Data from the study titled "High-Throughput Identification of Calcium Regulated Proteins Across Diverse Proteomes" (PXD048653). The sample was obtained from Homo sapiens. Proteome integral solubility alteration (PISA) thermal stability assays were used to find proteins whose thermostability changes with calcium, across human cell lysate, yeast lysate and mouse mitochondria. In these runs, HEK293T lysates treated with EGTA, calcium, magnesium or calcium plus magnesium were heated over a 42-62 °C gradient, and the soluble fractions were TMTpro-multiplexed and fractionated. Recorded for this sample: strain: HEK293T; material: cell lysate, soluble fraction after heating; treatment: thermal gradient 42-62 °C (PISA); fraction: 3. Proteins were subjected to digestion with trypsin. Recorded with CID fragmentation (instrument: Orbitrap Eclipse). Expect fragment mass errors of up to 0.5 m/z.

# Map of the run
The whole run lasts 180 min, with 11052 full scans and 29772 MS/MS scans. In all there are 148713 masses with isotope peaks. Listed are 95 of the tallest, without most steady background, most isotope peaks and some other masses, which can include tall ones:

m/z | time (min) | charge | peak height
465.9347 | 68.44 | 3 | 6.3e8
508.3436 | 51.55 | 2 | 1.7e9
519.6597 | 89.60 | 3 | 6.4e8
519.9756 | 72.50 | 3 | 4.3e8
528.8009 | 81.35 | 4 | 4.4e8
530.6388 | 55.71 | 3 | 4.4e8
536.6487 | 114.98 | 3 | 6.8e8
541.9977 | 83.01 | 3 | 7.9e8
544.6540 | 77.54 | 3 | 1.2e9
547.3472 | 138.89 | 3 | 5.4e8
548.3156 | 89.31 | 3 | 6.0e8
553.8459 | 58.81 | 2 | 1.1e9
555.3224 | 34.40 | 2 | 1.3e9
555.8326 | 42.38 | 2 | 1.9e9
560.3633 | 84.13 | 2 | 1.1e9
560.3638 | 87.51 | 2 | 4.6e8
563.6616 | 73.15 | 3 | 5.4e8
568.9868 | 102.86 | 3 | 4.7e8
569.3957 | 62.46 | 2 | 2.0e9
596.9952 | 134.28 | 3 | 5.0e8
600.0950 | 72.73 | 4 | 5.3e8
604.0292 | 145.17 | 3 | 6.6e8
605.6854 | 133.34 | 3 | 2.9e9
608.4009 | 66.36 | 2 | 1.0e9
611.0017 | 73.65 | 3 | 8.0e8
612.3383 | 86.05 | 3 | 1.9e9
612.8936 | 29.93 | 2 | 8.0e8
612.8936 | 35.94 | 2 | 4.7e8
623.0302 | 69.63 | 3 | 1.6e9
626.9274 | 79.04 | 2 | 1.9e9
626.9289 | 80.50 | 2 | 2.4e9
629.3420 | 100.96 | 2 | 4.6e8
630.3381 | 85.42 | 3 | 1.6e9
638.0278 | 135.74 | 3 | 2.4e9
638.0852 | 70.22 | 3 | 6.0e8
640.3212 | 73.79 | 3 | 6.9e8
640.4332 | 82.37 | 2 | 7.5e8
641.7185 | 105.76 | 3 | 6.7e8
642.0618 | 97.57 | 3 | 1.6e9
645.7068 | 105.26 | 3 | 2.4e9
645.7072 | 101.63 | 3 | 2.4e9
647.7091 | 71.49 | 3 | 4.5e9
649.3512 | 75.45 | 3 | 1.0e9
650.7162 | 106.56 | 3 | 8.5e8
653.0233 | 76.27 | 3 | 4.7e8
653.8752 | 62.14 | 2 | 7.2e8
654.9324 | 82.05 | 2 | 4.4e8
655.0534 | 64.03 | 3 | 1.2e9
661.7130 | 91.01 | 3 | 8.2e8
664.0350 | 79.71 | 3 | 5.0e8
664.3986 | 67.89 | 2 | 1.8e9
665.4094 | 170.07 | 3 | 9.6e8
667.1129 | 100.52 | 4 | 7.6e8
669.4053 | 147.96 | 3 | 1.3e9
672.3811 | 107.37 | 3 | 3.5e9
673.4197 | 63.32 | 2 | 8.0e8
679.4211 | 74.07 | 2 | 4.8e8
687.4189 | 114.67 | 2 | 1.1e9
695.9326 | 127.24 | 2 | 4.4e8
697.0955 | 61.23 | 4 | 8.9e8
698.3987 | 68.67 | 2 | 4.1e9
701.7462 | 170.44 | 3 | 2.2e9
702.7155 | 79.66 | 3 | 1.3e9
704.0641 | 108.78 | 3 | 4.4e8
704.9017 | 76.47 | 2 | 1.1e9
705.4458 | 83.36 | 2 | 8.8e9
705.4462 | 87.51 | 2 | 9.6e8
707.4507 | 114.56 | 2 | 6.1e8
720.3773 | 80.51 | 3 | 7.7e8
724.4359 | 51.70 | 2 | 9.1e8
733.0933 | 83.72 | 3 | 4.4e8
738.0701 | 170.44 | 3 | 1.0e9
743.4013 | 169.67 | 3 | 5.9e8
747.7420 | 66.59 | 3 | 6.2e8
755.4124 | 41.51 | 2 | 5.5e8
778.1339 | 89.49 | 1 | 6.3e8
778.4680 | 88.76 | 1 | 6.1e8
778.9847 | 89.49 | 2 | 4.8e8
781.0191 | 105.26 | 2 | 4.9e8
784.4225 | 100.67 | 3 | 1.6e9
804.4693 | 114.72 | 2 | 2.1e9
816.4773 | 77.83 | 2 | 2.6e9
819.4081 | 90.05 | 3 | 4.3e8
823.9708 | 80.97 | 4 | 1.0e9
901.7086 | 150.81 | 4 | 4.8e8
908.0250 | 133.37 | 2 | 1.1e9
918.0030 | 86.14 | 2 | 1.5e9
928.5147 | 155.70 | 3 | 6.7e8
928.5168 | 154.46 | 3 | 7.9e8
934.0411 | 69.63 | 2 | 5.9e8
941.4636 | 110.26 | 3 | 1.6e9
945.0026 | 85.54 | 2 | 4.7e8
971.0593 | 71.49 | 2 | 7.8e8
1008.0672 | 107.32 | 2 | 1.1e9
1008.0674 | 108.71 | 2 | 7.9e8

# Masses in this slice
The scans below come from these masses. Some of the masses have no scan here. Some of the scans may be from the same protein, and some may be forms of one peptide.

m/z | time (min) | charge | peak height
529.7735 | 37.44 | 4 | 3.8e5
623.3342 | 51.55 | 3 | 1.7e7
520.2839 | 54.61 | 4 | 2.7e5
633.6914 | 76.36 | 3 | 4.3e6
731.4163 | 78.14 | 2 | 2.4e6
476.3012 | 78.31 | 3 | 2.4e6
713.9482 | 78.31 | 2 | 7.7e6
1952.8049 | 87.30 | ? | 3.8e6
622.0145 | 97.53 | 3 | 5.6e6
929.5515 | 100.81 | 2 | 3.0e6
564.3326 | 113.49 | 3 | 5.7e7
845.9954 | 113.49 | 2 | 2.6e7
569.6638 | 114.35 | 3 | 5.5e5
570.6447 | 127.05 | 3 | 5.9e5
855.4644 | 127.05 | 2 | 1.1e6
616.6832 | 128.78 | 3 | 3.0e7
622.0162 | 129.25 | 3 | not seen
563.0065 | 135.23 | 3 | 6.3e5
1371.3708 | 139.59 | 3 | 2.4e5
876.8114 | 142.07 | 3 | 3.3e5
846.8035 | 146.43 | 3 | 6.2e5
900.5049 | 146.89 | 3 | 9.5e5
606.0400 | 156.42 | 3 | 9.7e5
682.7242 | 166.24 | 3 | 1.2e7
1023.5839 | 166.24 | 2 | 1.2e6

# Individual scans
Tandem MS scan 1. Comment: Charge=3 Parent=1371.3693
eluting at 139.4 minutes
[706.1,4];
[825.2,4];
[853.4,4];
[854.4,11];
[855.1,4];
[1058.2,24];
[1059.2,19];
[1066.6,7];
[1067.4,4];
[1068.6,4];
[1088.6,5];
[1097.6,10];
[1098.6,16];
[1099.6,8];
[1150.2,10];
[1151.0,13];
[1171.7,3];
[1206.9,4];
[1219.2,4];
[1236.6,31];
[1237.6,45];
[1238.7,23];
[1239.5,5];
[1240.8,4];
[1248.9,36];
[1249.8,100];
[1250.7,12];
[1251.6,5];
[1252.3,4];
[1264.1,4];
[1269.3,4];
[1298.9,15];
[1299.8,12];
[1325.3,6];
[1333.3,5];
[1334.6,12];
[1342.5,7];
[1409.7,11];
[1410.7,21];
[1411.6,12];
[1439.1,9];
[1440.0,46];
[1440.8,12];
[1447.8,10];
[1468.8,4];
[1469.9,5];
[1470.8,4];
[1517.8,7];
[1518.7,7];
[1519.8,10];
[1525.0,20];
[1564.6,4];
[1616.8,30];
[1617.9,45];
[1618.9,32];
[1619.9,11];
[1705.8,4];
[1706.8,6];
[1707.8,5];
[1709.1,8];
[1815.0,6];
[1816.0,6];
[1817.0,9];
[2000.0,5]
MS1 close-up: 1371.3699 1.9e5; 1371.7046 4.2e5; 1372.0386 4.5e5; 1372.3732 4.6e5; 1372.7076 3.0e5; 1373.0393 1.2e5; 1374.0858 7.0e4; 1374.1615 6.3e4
Peptide matches:
* [TMTpro]-ENSGSSSIGIPIAVPTPSPPTIGPAAPGSAPGSQYGTMTR (90%)
Protein: Isoform 3 of Abl interactor 1 (ABI1, Q8IZP0-3)
Peak labels: y_10 (1097.6) | y_14 (1409.7) | y_18 (1705.8) | y_18++ (853.4) | y_26++ (1248.9) | y_30++ (1439.1) | b_8 (1066.6) | b_10 (1236.6) | b_13 (1517.8) | b_14 (1616.8) | b_16 (1815.0) | y_12-H2O (1237.6) | y_21-NH3 (2000.0) | b_8 iso1 (1067.4) | y_12-H2O iso1 (1238.7) | b_13 iso1 (1518.7) | b_16 iso1 (1816.0)

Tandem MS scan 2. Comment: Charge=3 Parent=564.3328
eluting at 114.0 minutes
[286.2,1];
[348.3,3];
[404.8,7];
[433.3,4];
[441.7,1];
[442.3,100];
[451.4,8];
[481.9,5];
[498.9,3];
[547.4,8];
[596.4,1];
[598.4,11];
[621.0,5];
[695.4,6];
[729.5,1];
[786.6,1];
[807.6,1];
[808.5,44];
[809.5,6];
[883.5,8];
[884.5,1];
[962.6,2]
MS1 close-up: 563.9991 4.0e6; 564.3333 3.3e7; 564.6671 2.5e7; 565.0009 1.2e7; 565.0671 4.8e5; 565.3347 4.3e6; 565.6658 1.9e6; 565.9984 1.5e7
Peptide matches:
* [TMTpro]-QYVIPGMFK[TMTpro] (99%)
Protein: Cytoplasmic aconitate hydratase (ACO1, P21399)
Peak labels: y_1 (451.4) | y_2 (598.4) | y_3 (729.5) | y_4 (786.6) | y_5 (883.5) | y_5++ (442.3) | y_6++ (498.9) | b_1 (433.3) | b_2 (596.4) | b_3 (695.4) | b_3++ (348.3) | b_4 (808.5) | b_4++ (404.8) | b_6 (962.6) | b_6++ (481.9) | b_7++ (547.4) | b_4 iso1 (809.5) | y_5 iso1 (884.5)

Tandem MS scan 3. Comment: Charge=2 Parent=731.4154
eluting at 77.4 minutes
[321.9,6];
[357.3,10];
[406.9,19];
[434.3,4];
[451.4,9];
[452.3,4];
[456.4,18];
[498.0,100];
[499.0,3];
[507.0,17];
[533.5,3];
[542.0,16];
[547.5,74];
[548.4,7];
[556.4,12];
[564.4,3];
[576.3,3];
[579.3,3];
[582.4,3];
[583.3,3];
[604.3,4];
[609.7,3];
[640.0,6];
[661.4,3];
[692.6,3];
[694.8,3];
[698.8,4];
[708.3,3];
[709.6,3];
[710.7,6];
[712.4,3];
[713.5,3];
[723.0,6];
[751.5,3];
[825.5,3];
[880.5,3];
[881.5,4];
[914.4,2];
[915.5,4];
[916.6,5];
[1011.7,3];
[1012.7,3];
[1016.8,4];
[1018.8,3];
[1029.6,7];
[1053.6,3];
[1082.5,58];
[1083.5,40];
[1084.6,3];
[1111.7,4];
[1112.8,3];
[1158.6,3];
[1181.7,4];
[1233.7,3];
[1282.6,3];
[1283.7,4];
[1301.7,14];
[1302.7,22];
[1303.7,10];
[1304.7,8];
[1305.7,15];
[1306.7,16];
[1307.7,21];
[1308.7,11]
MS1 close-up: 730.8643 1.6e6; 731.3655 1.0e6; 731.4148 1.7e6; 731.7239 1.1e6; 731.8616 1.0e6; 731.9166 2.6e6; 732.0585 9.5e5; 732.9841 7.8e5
Peptide matches:
* [TMTpro]-ELGFEMK[TMTpro] (90%)
Protein: Nucleolar protein 14 (NOP14, P78316)
Peak labels: y_1 (451.4) | y_2 (582.4) | y_5 (915.5) | b_2 (547.5) | b_3 (604.3) | b_4 (751.5) | b_5 (880.5) | y_2-H2O (564.4) | a_3 (576.3) | b_2 iso1 (548.4)

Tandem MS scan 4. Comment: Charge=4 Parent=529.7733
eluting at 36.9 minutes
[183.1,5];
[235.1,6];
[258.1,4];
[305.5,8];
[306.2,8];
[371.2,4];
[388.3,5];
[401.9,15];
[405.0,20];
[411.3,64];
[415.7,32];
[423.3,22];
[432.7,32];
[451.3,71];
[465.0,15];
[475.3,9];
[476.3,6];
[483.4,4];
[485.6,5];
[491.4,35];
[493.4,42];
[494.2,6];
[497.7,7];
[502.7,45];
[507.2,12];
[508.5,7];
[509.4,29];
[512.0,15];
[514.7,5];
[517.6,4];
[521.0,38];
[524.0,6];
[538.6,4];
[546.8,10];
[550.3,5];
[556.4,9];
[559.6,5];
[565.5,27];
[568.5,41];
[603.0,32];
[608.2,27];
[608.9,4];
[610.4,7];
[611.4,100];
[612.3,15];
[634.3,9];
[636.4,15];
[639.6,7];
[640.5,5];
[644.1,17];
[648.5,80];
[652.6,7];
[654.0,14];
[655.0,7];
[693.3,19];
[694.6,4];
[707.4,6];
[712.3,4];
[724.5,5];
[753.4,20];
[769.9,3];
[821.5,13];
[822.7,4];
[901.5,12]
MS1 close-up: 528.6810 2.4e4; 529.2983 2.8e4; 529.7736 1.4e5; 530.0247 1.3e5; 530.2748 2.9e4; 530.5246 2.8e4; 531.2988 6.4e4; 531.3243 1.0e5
Peptide matches:
* [TMTpro]-C[Carbamidomethyl]LDHAPHC[Carbamidomethyl]PLC[Carbamidomethyl]K[TMTpro] (99%)
Protein: LON peptidase N-terminal domain and RING finger protein 2 (LONRF2, Q1L5Z9)
Peak labels: y_1 (451.3) | y_2 (611.4) | y_2++ (306.2) | y_3 (724.5) | y_4 (821.5) | y_4++ (411.3) | y_7++ (608.2) | y_8++ (644.1) | y_9++ (712.3) | y_9+++ (475.3) | y_10++ (769.9) | b_3 (693.3) | b_4++ (415.7) | b_5 (901.5) | b_7++ (568.5) | b_8++ (648.5) | b_8+++ (432.7) | b_10++ (753.4) | b_10+++ (502.7) | y_3-NH3 (707.4) | a_2 (550.3) | b_1 or b_9+++ (465.0) | y_2 iso1 (612.3) | y_4 iso1 (822.7)

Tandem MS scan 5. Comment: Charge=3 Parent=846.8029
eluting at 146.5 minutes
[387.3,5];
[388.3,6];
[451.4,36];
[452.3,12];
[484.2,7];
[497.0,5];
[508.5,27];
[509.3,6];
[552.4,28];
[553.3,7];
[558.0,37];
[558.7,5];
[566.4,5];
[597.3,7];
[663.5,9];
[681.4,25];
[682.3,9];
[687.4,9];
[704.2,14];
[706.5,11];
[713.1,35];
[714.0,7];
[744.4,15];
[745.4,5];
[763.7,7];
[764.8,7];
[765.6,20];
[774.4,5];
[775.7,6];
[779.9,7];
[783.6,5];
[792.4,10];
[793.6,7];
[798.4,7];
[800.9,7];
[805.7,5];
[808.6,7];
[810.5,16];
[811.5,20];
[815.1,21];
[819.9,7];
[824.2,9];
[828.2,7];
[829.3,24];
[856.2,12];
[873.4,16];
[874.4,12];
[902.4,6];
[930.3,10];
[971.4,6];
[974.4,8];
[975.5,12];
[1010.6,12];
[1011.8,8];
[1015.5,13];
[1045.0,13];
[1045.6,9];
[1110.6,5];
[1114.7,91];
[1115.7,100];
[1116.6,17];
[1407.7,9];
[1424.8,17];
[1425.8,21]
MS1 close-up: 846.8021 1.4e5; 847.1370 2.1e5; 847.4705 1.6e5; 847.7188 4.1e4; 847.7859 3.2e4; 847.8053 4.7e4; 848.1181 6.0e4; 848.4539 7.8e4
Peptide matches:
* [TMTpro]-GEPVTNLVPSMVSLEETK[TMTpro] (99%)
Protein: Proteasome activator complex subunit 4 (PSME4, Q14997)
Peak labels: y_1 (451.4) | y_2 (552.4) | y_3 (681.4) | y_4 (810.5) | y_6 (1010.6) | y_10 (1424.8) | y_10++ (713.1) | b_4 (687.4) | b_6 (902.4) | b_7 (1015.5) | b_7++ (508.5) | b_8 (1114.7) | b_8++ (558.0) | b_13++ (808.6) | b_17++ (1045.0) | y_3-H2O (663.5) | y_4-H2O (792.4) | y_10-NH3 (1407.7) | b_9-H2O++ (597.3) | b_11-H2O++ (706.5) | b_14-H2O++ (856.2) | y_1 iso1 (452.3) | y_2 iso1 (553.3) | y_3 iso1 (682.3) | y_4-H2O iso1 (793.6) | y_6 iso1 (1011.8)

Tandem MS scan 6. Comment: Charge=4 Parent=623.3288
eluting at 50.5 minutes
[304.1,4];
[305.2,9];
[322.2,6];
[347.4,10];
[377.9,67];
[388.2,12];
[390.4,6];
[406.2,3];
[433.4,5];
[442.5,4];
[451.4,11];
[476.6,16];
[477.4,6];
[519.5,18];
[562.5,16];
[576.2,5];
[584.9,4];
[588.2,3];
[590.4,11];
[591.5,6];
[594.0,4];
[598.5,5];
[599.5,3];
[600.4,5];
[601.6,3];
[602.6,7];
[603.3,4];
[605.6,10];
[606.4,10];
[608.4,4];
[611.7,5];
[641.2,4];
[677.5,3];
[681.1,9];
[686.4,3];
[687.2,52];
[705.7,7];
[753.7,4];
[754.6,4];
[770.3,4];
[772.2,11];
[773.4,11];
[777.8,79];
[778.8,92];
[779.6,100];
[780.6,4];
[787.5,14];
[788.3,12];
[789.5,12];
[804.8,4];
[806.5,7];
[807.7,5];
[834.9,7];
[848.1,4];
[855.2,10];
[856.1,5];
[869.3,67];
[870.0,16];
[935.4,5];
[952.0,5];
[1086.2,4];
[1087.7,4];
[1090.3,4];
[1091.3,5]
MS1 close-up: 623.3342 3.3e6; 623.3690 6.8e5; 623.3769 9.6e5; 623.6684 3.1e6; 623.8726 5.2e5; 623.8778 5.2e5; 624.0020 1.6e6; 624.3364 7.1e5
Peptide matches:
* [TMTpro]-TALSEEEEEEREFRK[TMTpro] (99%)
Protein: Midasin (MDN1, Q9NU22)
Peak labels: y_1 (451.4) | y_3 (754.6) | y_3++ (377.9) | y_8+++ (476.6) | y_9++ (778.8) | y_9+++ (519.5) | y_11+++ (605.6) | b_1 (406.2) | b_3 (590.4) | b_4 (677.5) | b_5 (806.5) | b_6 (935.4) | b_12++ (869.3) | b_14+++ (681.1) | a_3 or y_10+++ (562.5)

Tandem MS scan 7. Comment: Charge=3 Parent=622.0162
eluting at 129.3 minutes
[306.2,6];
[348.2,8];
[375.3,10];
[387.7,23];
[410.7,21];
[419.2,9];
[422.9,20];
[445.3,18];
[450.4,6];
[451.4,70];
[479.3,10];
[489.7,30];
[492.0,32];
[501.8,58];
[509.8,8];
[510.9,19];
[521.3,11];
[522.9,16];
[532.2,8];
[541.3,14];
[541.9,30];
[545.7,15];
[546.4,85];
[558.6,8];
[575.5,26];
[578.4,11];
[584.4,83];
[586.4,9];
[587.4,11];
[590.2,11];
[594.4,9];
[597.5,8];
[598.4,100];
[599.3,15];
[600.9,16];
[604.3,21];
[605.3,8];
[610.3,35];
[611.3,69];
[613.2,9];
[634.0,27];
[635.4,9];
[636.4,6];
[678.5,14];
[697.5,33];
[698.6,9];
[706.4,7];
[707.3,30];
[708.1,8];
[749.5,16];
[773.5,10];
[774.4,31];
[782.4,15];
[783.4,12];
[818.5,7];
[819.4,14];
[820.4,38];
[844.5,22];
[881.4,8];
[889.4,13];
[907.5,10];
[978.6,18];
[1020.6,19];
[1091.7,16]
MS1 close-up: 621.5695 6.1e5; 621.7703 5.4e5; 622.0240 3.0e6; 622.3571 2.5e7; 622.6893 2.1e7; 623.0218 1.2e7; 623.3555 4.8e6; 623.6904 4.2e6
Peptide matches:
* [TMTpro]-C[Carbamidomethyl]GNIASIM[Oxidation]VFK[TMTpro] (99%)
Protein: Serine/threonine-protein phosphatase 6 catalytic subunit (PPP6C, O00743)
Peak labels: y_1 (451.4) | y_2 (598.4) | y_3 (697.5) | y_4 (844.5) | y_4++ (422.9) | y_5++ (479.3) | y_6++ (522.9) | y_7++ (558.6) | b_3 (636.4) | b_4 (749.5) | b_5 (820.4) | b_5++ (410.7) | b_6 (907.5) | b_7 (1020.6) | b_7++ (510.9) | b_8++ (584.4) | b_9++ (634.0) | b_10++ (707.3) | b_6-H2O (889.4) | b_6-H2O++ (445.3) | b_7-H2O++ (501.8) | b_8-H2O++ (575.5) | y_2 iso1 (599.3) | y_3 iso1 (698.6)

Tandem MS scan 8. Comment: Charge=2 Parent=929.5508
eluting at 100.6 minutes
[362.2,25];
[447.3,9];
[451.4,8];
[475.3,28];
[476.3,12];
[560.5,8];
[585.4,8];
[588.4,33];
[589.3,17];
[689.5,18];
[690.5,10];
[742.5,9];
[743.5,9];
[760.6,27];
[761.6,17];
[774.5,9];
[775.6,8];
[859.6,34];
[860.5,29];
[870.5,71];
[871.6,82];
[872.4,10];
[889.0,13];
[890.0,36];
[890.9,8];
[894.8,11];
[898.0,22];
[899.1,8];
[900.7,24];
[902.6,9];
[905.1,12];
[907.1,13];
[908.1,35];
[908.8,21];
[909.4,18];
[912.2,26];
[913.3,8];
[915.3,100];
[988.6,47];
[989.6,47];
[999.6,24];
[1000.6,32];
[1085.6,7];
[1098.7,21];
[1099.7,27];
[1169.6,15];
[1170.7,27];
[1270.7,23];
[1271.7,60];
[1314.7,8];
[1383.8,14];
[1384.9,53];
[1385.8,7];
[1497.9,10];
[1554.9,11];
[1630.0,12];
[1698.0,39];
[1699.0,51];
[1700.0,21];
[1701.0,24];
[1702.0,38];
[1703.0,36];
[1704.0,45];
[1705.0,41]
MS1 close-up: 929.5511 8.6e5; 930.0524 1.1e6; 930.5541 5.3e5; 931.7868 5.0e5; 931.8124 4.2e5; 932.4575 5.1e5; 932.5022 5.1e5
Peptide matches:
* [TMTpro]-GIITAVEPSTPTVLR (99%)
Protein: Nuclear receptor corepressor 2 (NCOR2, Q9Y618)
Peak labels: y_5 (585.4) | y_8 (870.5) | y_9 (999.6) | y_10 (1098.7) | y_11 (1169.6) | y_12 (1270.7) | y_13 (1383.8) | b_1 (362.2) | b_2 (475.3) | b_3 (588.4) | b_4 (689.5) | b_5 (760.6) | b_6 (859.6) | b_7 (988.6) | b_8 (1085.6) | b_5-H2O (742.5) | b_5-NH3 (743.5) | a_2 (447.3) | a_3 (560.5) | b_2 iso1 (476.3) | b_4 iso1 (690.5) | b_5 iso1 (761.6)

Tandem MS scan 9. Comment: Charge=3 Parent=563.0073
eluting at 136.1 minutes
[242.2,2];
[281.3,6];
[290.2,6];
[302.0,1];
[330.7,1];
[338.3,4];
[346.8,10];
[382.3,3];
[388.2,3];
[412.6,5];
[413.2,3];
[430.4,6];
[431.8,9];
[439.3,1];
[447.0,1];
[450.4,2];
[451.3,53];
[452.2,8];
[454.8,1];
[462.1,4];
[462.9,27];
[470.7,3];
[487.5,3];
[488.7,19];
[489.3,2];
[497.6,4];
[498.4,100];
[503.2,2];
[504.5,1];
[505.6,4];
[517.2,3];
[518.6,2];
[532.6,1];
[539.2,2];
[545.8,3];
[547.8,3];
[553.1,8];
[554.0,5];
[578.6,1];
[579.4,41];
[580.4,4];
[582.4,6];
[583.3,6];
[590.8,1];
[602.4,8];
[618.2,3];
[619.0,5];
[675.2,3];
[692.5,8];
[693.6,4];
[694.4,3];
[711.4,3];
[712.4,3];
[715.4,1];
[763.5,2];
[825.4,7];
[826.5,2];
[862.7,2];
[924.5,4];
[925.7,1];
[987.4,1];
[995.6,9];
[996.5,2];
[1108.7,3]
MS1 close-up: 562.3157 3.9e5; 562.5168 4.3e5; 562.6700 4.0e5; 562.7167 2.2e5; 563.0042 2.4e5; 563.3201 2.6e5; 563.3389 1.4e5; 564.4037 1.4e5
Peptide matches:
* [TMTpro]-EIFMVALQK[TMTpro] (99%)
Protein: Proteasome activator complex subunit 4 (PSME4, Q14997)
Peak labels: y_1 (451.3) | y_2 (579.4) | y_2++ (290.2) | y_3 (692.5) | y_3++ (346.8) | y_4 (763.5) | y_4++ (382.3) | y_5++ (431.8) | b_3 (694.4) | b_4 (825.4) | b_5 (924.5) | b_5++ (462.9) | b_6 (995.6) | b_6++ (498.4) | b_7 (1108.7) | y_1 iso1 (452.2) | y_2 iso1 (580.4) | y_3 iso1 (693.6) | b_4 iso1 (826.5) | b_5 iso1 (925.7) | b_6 iso1 (996.5)

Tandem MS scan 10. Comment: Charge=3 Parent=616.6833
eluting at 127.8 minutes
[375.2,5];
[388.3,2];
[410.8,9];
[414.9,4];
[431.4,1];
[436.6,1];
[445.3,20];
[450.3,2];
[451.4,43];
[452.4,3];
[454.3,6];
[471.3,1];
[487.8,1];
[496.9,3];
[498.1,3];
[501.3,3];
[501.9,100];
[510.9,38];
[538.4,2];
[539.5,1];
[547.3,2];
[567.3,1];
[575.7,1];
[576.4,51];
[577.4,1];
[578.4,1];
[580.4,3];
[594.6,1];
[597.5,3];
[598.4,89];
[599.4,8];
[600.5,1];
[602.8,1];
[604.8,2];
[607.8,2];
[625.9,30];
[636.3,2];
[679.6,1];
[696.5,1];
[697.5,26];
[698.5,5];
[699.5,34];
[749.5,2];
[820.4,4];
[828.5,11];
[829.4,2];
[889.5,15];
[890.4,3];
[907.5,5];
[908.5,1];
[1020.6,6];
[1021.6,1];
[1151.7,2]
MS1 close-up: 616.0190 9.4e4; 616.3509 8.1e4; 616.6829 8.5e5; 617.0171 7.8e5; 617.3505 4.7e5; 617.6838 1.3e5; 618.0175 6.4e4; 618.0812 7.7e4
Against scan 7, this peptide measures about 16.00 Da lighter. The peaks in common include that scan's b_5, b_5++, b_6, b_7, b_7++, y_1, y_2 and y_3. Shifted by that mass, divided by the ion's charge: that scan's b_8++ to 576.4, b_9++ to 625.9, b_10++ to 699.5, y_4 to 828.5, y_4++ to 414.9.
Peptide matches:
* [TMTpro]-C[Carbamidomethyl]GNIASIMVFK[TMTpro] (99%)
Protein: Serine/threonine-protein phosphatase 6 catalytic subunit (PPP6C, O00743)
Peak labels: y_1 (451.4) | y_2 (598.4) | y_3 (697.5) | y_4 (828.5) | y_4++ (414.9) | b_4 (749.5) | b_4++ (375.2) | b_5 (820.4) | b_5++ (410.8) | b_6 (907.5) | b_6++ (454.3) | b_7 (1020.6) | b_7++ (510.9) | b_8 (1151.7) | b_8++ (576.4) | b_9++ (625.9) | b_10++ (699.5) | y_2-H2O (580.4) | b_6-H2O (889.5) | b_6-H2O++ (445.3) | b_7-H2O++ (501.9) | y_1 iso1 (452.4) | y_2 iso1 (599.4) | y_3 iso1 (698.5) | y_4 iso1 (829.4) | b_6 iso1 (908.5) | b_7 iso1 (1021.6)

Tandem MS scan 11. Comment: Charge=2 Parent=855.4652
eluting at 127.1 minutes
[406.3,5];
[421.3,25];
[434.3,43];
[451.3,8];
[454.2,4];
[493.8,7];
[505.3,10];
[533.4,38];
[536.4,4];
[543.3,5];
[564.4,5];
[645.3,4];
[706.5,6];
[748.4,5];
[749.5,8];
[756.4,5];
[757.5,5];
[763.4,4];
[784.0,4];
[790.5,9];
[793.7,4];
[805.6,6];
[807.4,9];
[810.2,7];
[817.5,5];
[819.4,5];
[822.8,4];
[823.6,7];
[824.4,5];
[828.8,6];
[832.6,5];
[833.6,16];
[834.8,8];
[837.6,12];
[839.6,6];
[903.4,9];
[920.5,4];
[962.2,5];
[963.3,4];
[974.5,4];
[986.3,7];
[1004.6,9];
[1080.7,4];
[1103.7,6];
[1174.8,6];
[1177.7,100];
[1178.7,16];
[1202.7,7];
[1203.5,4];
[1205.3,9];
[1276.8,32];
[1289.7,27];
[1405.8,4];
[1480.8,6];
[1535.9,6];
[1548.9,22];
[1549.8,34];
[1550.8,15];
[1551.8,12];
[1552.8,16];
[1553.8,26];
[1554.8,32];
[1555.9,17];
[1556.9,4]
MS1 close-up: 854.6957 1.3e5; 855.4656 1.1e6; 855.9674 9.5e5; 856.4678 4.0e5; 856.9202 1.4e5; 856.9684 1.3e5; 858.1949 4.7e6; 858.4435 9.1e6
Peptide matches:
* [TMTpro]-EVPC[Carbamidomethyl]LTVADFVR (99%)
Protein: Inactive tyrosine-protein kinase PEAK1 (PEAK1, Q9H792)
Peak labels: y_3 (421.3) | y_4 (536.4) | y_6 (706.5) | y_7 (807.4) | y_8 (920.5) | y_9 (1080.7) | y_10 (1177.7) | y_11 (1276.8) | b_1 (434.3) | b_2 (533.4) | b_4 (790.5) | b_5 (903.4) | b_6 (1004.6) | b_7 (1103.7) | b_8 (1174.8) | b_9 (1289.7) | b_11 (1535.9) | a_1 (406.3) | a_2 (505.3) | y_10 iso1 (1178.7)

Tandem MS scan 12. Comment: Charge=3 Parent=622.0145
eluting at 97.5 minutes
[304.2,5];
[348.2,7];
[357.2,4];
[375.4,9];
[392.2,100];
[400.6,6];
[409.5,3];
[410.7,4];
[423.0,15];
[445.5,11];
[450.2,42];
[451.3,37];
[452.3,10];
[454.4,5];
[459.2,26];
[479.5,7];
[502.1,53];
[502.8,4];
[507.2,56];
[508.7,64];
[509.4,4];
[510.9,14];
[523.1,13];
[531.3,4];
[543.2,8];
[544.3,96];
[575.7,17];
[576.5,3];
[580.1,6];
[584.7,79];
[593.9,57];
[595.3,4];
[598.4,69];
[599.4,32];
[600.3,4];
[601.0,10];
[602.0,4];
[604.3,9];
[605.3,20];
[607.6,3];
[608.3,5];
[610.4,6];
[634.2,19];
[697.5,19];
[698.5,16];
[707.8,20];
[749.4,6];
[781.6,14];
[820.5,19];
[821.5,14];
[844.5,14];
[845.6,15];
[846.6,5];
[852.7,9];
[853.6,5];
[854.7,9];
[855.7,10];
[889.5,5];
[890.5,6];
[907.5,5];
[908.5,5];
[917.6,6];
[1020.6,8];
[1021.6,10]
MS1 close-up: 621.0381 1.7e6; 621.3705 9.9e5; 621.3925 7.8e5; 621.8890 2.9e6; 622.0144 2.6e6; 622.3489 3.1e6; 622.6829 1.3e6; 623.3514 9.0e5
The same precursor as scan 7, but 32 min earlier. Recurring here: scan 7's b_10++, y_1, y_2, y_3, y_4, y_4++, y_5++ and y_6++.
Peptide matches:
* [TMTpro]-C[Carbamidomethyl]GNIASIM[Oxidation]VFK[TMTpro] (90%)
Protein: Serine/threonine-protein phosphatase 6 catalytic subunit (PPP6C, O00743)
Peak labels: y_1 (451.3) | y_2 (598.4) | y_3 (697.5) | y_4 (844.5) | y_4++ (423.0) | y_5++ (479.5) | y_6++ (523.1) | b_4 (749.4) | b_4++ (375.4) | b_5 (820.5) | b_6 (907.5) | b_6++ (454.4) | b_7 (1020.6) | b_7++ (510.9) | b_8++ (584.7) | b_9++ (634.2) | b_10++ (707.8) | b_6-H2O (889.5) | b_6-NH3 (890.5) | b_6-H2O++ (445.5) | b_7-H2O++ (502.1) | a_3 (608.3) | y_1 iso1 (452.3) | y_2 iso1 (599.4)

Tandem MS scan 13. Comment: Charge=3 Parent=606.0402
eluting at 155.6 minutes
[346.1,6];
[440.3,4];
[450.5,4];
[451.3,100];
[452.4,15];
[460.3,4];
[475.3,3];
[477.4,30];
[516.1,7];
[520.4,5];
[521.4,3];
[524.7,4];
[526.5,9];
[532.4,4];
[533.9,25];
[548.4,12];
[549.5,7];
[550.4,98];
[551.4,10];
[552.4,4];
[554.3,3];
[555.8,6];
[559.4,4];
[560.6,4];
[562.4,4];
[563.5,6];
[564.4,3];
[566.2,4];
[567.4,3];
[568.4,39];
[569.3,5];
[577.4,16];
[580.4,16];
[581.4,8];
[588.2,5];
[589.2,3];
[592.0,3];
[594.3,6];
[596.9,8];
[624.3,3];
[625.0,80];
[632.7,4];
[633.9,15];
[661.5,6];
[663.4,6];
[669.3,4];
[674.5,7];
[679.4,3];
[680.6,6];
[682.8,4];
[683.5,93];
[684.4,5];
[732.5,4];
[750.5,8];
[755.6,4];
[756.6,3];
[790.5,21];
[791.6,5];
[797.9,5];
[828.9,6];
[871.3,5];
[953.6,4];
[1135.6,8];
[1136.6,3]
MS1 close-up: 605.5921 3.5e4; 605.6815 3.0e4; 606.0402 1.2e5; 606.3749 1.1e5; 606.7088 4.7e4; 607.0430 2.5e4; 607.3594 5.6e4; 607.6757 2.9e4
Peptide matches:
* [TMTpro]-SGIVEYLSLVK[TMTpro] (99%)
Protein: DNA primase small subunit (PRIM1, P49642)
Peak labels: y_1 (451.3) | y_2 (550.4) | y_4 (750.5) | b_3 (562.4) | b_4 (661.5) | b_5 (790.5) | b_6 (953.6) | b_6++ (477.4) | b_7++ (533.9) | b_8++ (577.4) | b_9++ (633.9) | b_10++ (683.5) | y_4-H2O (732.5) | b_8-H2O (1135.6) | b_8-H2O++ (568.4) | b_9-H2O++ (625.0) | y_1 iso1 (452.4) | y_2 iso1 (551.4) | b_5 iso1 (791.6) | b_8-H2O iso1 (1136.6)

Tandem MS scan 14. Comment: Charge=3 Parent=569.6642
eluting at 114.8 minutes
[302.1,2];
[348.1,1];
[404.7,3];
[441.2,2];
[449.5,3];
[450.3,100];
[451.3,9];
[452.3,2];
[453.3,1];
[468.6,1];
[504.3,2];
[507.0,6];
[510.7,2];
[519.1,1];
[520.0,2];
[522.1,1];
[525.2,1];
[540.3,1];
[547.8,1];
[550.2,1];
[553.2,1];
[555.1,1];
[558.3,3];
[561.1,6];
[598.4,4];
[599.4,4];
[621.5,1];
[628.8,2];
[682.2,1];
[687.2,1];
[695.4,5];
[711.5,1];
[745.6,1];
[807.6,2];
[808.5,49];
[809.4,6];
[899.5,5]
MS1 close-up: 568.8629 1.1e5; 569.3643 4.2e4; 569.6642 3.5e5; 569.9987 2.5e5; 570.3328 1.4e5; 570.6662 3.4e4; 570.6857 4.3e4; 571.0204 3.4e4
Against scan 2, the neutral mass is about 15.99 Da heavier. Recurring here: scan 2's b_3, b_4, b_4++, y_1 and y_2. Moved by the same mass, divided by the ion's charge: that scan's y_5 to 899.5, y_5++ to 450.3, y_6++ to 507.0.
Peptide matches:
* [TMTpro]-QYVIPGM[Oxidation]FK[TMTpro] (99%)
Protein: Cytoplasmic aconitate hydratase (ACO1, P21399)
Peak labels: y_1 (451.3) | y_2 (598.4) | y_5 (899.5) | y_5++ (450.3) | y_6++ (507.0) | b_3 (695.4) | b_4 (808.5) | b_4++ (404.7) | y_1 iso1 (452.3) | b_4 iso1 (809.4)

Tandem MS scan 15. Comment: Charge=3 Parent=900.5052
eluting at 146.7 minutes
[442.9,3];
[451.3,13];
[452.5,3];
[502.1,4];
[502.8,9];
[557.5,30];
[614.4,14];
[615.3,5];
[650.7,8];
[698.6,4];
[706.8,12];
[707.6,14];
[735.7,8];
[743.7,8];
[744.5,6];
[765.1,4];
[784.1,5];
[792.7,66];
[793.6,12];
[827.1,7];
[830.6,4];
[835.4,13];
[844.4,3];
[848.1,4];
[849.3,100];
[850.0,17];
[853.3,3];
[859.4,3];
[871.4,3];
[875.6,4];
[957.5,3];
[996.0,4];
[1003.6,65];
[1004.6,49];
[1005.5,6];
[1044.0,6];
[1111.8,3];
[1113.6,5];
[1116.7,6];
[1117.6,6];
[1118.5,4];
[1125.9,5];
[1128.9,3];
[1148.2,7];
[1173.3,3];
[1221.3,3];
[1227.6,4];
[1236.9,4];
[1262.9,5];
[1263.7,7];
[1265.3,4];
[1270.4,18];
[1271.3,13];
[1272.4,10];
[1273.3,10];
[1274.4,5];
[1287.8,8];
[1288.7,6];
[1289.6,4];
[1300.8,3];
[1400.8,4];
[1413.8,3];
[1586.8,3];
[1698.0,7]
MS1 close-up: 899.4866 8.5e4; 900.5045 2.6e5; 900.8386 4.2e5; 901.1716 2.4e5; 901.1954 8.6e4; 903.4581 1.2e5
Peptide matches:
* [TMTpro]-K[TMTpro]FNDWLGNLPYEYK[TMTpro] (99%)
Protein: Metallophosphoesterase MPPED2 (MPPED2, Q15777)
Peak labels: y_1 (451.3) | y_2 (614.4) | y_3 (743.7) | y_5 (1003.6) | y_6 (1116.7) | y_8 (1287.8) | y_9 (1400.8) | y_10 (1586.8) | b_2++ (442.9) | b_4 (1113.6) | b_4++ (557.5) | b_5++ (650.7) | b_6++ (706.8) | b_7++ (735.7) | b_8++ (792.7) | b_9++ (849.3) | y_1 iso1 (452.5) | y_2 iso1 (615.3) | y_5 iso1 (1004.6) | y_8 iso1 (1288.7)

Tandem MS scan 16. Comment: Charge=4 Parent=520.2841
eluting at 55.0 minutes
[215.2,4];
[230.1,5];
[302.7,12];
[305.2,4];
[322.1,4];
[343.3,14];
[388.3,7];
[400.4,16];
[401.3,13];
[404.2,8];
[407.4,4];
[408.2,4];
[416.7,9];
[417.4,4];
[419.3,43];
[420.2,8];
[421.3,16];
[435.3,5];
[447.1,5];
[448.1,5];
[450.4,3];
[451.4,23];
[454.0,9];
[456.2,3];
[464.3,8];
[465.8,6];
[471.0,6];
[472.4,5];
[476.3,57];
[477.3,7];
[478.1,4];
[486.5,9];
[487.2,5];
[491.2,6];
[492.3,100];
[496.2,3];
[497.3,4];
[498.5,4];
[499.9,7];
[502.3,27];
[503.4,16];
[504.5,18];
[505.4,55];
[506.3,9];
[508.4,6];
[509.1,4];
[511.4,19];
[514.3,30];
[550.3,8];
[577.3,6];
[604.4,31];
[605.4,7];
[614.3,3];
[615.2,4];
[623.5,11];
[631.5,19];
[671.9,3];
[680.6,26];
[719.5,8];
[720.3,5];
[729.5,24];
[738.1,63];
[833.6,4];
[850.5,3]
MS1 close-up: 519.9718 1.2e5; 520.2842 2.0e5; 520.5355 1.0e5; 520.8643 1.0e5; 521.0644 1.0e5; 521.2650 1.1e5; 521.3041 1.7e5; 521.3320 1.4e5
Peptide matches:
* [TMTpro]-SIVDNW[Dioxidation]PENHVK[TMTpro] (90%)
Protein: NAD-dependent malic enzyme, mitochondrial (ME2, P23368)
Peak labels: y_1 (451.4) | y_2 (550.3) | y_6++ (514.3) | y_6+++ (343.3) | y_7++ (623.5) | y_8++ (680.6) | y_8+++ (454.0) | y_9++ (738.1) | y_9+++ (492.3) | b_2 (505.4) | b_3 (604.4) | b_4 (719.5) | b_5 (833.6) | b_2 iso1 (506.3) | b_3 iso1 (605.4)

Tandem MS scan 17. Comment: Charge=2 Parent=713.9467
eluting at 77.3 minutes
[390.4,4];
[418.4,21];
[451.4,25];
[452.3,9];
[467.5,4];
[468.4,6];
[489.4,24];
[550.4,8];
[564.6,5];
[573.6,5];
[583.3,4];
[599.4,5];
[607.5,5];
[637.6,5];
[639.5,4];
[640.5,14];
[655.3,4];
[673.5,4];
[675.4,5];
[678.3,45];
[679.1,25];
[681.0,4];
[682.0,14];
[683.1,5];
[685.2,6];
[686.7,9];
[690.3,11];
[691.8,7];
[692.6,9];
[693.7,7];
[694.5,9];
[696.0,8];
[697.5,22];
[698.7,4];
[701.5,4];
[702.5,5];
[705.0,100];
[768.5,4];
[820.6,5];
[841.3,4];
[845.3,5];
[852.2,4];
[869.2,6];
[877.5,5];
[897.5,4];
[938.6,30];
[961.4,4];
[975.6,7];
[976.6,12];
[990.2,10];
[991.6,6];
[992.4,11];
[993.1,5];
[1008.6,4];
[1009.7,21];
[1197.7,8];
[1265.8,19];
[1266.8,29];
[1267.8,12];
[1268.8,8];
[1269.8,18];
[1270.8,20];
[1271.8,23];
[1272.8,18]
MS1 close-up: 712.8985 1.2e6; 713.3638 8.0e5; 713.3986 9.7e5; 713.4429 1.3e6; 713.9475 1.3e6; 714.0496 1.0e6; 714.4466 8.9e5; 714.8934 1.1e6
Peptide matches:
* [TMTpro]-LAPFSGVK[TMTpro] (99%)
Protein: Nuclear receptor corepressor 2 (NCOR2, Q9Y618)
Peak labels: y_1 (451.4) | y_2 (550.4) | y_3 (607.5) | y_4 (694.5) | y_6 (938.6) | y_7 (1009.7) | b_1 (418.4) | b_2 (489.4) | b_5 (820.6) | b_6 (877.5) | b_7 (976.6) | y_7-H2O (991.6) | a_1 (390.4) | precursor-H2O++ (705.0) | y_1 iso1 (452.3)

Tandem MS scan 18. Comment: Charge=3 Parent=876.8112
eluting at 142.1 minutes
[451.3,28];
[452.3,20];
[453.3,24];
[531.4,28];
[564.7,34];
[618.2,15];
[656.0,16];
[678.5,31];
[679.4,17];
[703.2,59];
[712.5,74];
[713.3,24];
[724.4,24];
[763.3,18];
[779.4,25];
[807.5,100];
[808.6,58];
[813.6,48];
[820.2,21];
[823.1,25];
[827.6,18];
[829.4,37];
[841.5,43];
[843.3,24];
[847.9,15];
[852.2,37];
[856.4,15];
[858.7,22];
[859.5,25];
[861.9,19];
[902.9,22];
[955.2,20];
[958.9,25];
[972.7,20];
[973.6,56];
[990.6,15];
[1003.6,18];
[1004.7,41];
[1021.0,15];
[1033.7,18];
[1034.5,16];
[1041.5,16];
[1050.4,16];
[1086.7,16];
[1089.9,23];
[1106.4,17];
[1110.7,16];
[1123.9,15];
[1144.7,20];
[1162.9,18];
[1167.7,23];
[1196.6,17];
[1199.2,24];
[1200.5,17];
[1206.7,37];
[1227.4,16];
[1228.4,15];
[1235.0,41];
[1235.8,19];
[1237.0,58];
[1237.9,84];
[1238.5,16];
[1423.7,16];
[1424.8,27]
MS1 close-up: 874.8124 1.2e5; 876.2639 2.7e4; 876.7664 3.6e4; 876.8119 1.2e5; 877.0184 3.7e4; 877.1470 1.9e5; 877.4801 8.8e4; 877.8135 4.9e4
Peptide matches:
* [TMTpro]-LLFEPVTTPC[Carbamidomethyl]GHTFC[Carbamidomethyl]LK[TMTpro] (99%)
Protein: LON peptidase N-terminal domain and RING finger protein 2 (LONRF2, Q1L5Z9)
Peak labels: y_1 (451.3) | y_3 (724.4) | y_5 (972.7) | y_9 (1423.7) | y_9++ (712.5) | y_10++ (763.3) | y_11++ (813.6) | y_16++ (1106.4) | b_2 (531.4) | b_3 (678.5) | b_4 (807.5) | b_6 (1003.6) | b_12++ (829.4) | b_16++ (1089.9) | b_7-H2O (1086.7) | b_12-H2O++ (820.2) | b_3 iso1 (679.4) | b_4 iso1 (808.6)

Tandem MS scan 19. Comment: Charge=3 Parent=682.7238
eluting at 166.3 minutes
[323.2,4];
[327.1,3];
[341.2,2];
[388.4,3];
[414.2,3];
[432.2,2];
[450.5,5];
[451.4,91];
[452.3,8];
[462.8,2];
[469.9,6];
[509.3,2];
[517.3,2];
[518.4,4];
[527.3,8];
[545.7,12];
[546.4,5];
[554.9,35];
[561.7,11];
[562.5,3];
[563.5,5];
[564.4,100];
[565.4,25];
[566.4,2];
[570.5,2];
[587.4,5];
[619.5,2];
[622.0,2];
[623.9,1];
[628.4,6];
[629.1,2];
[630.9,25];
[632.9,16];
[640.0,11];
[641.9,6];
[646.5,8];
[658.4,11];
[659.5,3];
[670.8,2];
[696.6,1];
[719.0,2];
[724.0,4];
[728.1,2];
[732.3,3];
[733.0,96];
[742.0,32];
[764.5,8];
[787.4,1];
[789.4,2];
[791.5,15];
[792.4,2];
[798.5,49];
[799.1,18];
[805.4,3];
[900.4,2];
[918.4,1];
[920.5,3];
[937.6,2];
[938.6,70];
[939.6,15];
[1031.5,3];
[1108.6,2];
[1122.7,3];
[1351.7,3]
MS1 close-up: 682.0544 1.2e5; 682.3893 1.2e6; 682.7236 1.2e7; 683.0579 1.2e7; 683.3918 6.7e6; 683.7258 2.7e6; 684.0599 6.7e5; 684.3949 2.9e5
Peptide matches:
* [TMTpro]-FLPEFPSC[Carbamidomethyl]SLLK[TMTpro] (99%)
Protein: Leucine-rich repeat-containing protein 40 (LRRC40, Q9H9A6)
Peak labels: y_1 (451.4) | y_2 (564.4) | y_4 (764.5) | y_5++ (462.8) | y_7 (1108.6) | y_7++ (554.9) | y_8++ (628.4) | b_4 (791.5) | b_5 (938.6) | b_6++ (518.4) | b_7 (1122.7) | b_7++ (561.7) | b_8++ (641.9) | b_5-H2O (920.5) | b_8-H2O++ (632.9) | b_9-H2O (1351.7) | b_10-H2O++ (733.0) | b_4 iso1 (792.4) | b_5 iso1 (939.6)

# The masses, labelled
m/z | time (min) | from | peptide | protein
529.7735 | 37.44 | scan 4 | [TMTpro]-C[Carbamidomethyl]LDHAPHC[Carbamidomethyl]PLC[Carbamidomethyl]K[TMTpro] | LONRF2
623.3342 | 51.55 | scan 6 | [TMTpro]-TALSEEEEEEREFRK[TMTpro] | MDN1
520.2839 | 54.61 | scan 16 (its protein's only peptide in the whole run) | [TMTpro]-SIVDNW[Dioxidation]PENHVK[TMTpro] | ME2 (rests on one peptide)
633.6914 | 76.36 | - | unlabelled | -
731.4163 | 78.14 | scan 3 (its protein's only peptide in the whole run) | [TMTpro]-ELGFEMK[TMTpro] | NOP14 (rests on one peptide)
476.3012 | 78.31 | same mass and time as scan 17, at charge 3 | [TMTpro]-LAPFSGVK[TMTpro] | NCOR2
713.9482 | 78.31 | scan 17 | [TMTpro]-LAPFSGVK[TMTpro] | NCOR2
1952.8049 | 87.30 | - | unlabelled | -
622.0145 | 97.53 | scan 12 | [TMTpro]-C[Carbamidomethyl]GNIASIM[Oxidation]VFK[TMTpro] | PPP6C
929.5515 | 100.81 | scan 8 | [TMTpro]-GIITAVEPSTPTVLR | NCOR2
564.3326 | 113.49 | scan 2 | [TMTpro]-QYVIPGMFK[TMTpro] | ACO1
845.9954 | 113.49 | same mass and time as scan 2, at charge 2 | [TMTpro]-QYVIPGMFK[TMTpro] | ACO1
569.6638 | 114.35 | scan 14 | [TMTpro]-QYVIPGM[Oxidation]FK[TMTpro] | ACO1
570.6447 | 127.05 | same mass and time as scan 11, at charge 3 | [TMTpro]-EVPC[Carbamidomethyl]LTVADFVR | PEAK1
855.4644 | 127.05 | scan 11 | [TMTpro]-EVPC[Carbamidomethyl]LTVADFVR | PEAK1
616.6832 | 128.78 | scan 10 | [TMTpro]-C[Carbamidomethyl]GNIASIMVFK[TMTpro] | PPP6C
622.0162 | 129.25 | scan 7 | [TMTpro]-C[Carbamidomethyl]GNIASIM[Oxidation]VFK[TMTpro] | PPP6C
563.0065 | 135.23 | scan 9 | [TMTpro]-EIFMVALQK[TMTpro] | PSME4
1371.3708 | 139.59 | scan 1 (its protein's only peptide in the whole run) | [TMTpro]-ENSGSSSIGIPIAVPTPSPPTIGPAAPGSAPGSQYGTMTR | ABI1 (rests on one peptide)
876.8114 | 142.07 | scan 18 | [TMTpro]-LLFEPVTTPC[Carbamidomethyl]GHTFC[Carbamidomethyl]LK[TMTpro] | LONRF2
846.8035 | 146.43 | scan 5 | [TMTpro]-GEPVTNLVPSMVSLEETK[TMTpro] | PSME4
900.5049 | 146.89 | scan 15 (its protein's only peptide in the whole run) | [TMTpro]-K[TMTpro]FNDWLGNLPYEYK[TMTpro] | MPPED2 (rests on one peptide)
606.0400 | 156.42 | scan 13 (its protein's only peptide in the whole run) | [TMTpro]-SGIVEYLSLVK[TMTpro] | PRIM1 (rests on one peptide)
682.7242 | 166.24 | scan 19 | [TMTpro]-FLPEFPSC[Carbamidomethyl]SLLK[TMTpro] | LRRC40
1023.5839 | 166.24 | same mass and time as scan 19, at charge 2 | [TMTpro]-FLPEFPSC[Carbamidomethyl]SLLK[TMTpro] | LRRC40

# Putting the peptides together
- Scans 4 and 18: 2 peptides of LON peptidase N-terminal domain and RING finger protein 2 (LONRF2, Q1L5Z9). These scans cover residues 455-471 and 476-487 of its 754 residues.
- Scans 5 and 9: 2 peptides of Proteasome activator complex subunit 4 (PSME4, Q14997). These scans cover residues 600-608 and 833-850 of its 1843 residues.
- Scans 8 and 17: 2 peptides of Nuclear receptor corepressor 2 (NCOR2, Q9Y618). These scans cover residues 1161-1168 and 1882-1896 of its 2514 residues.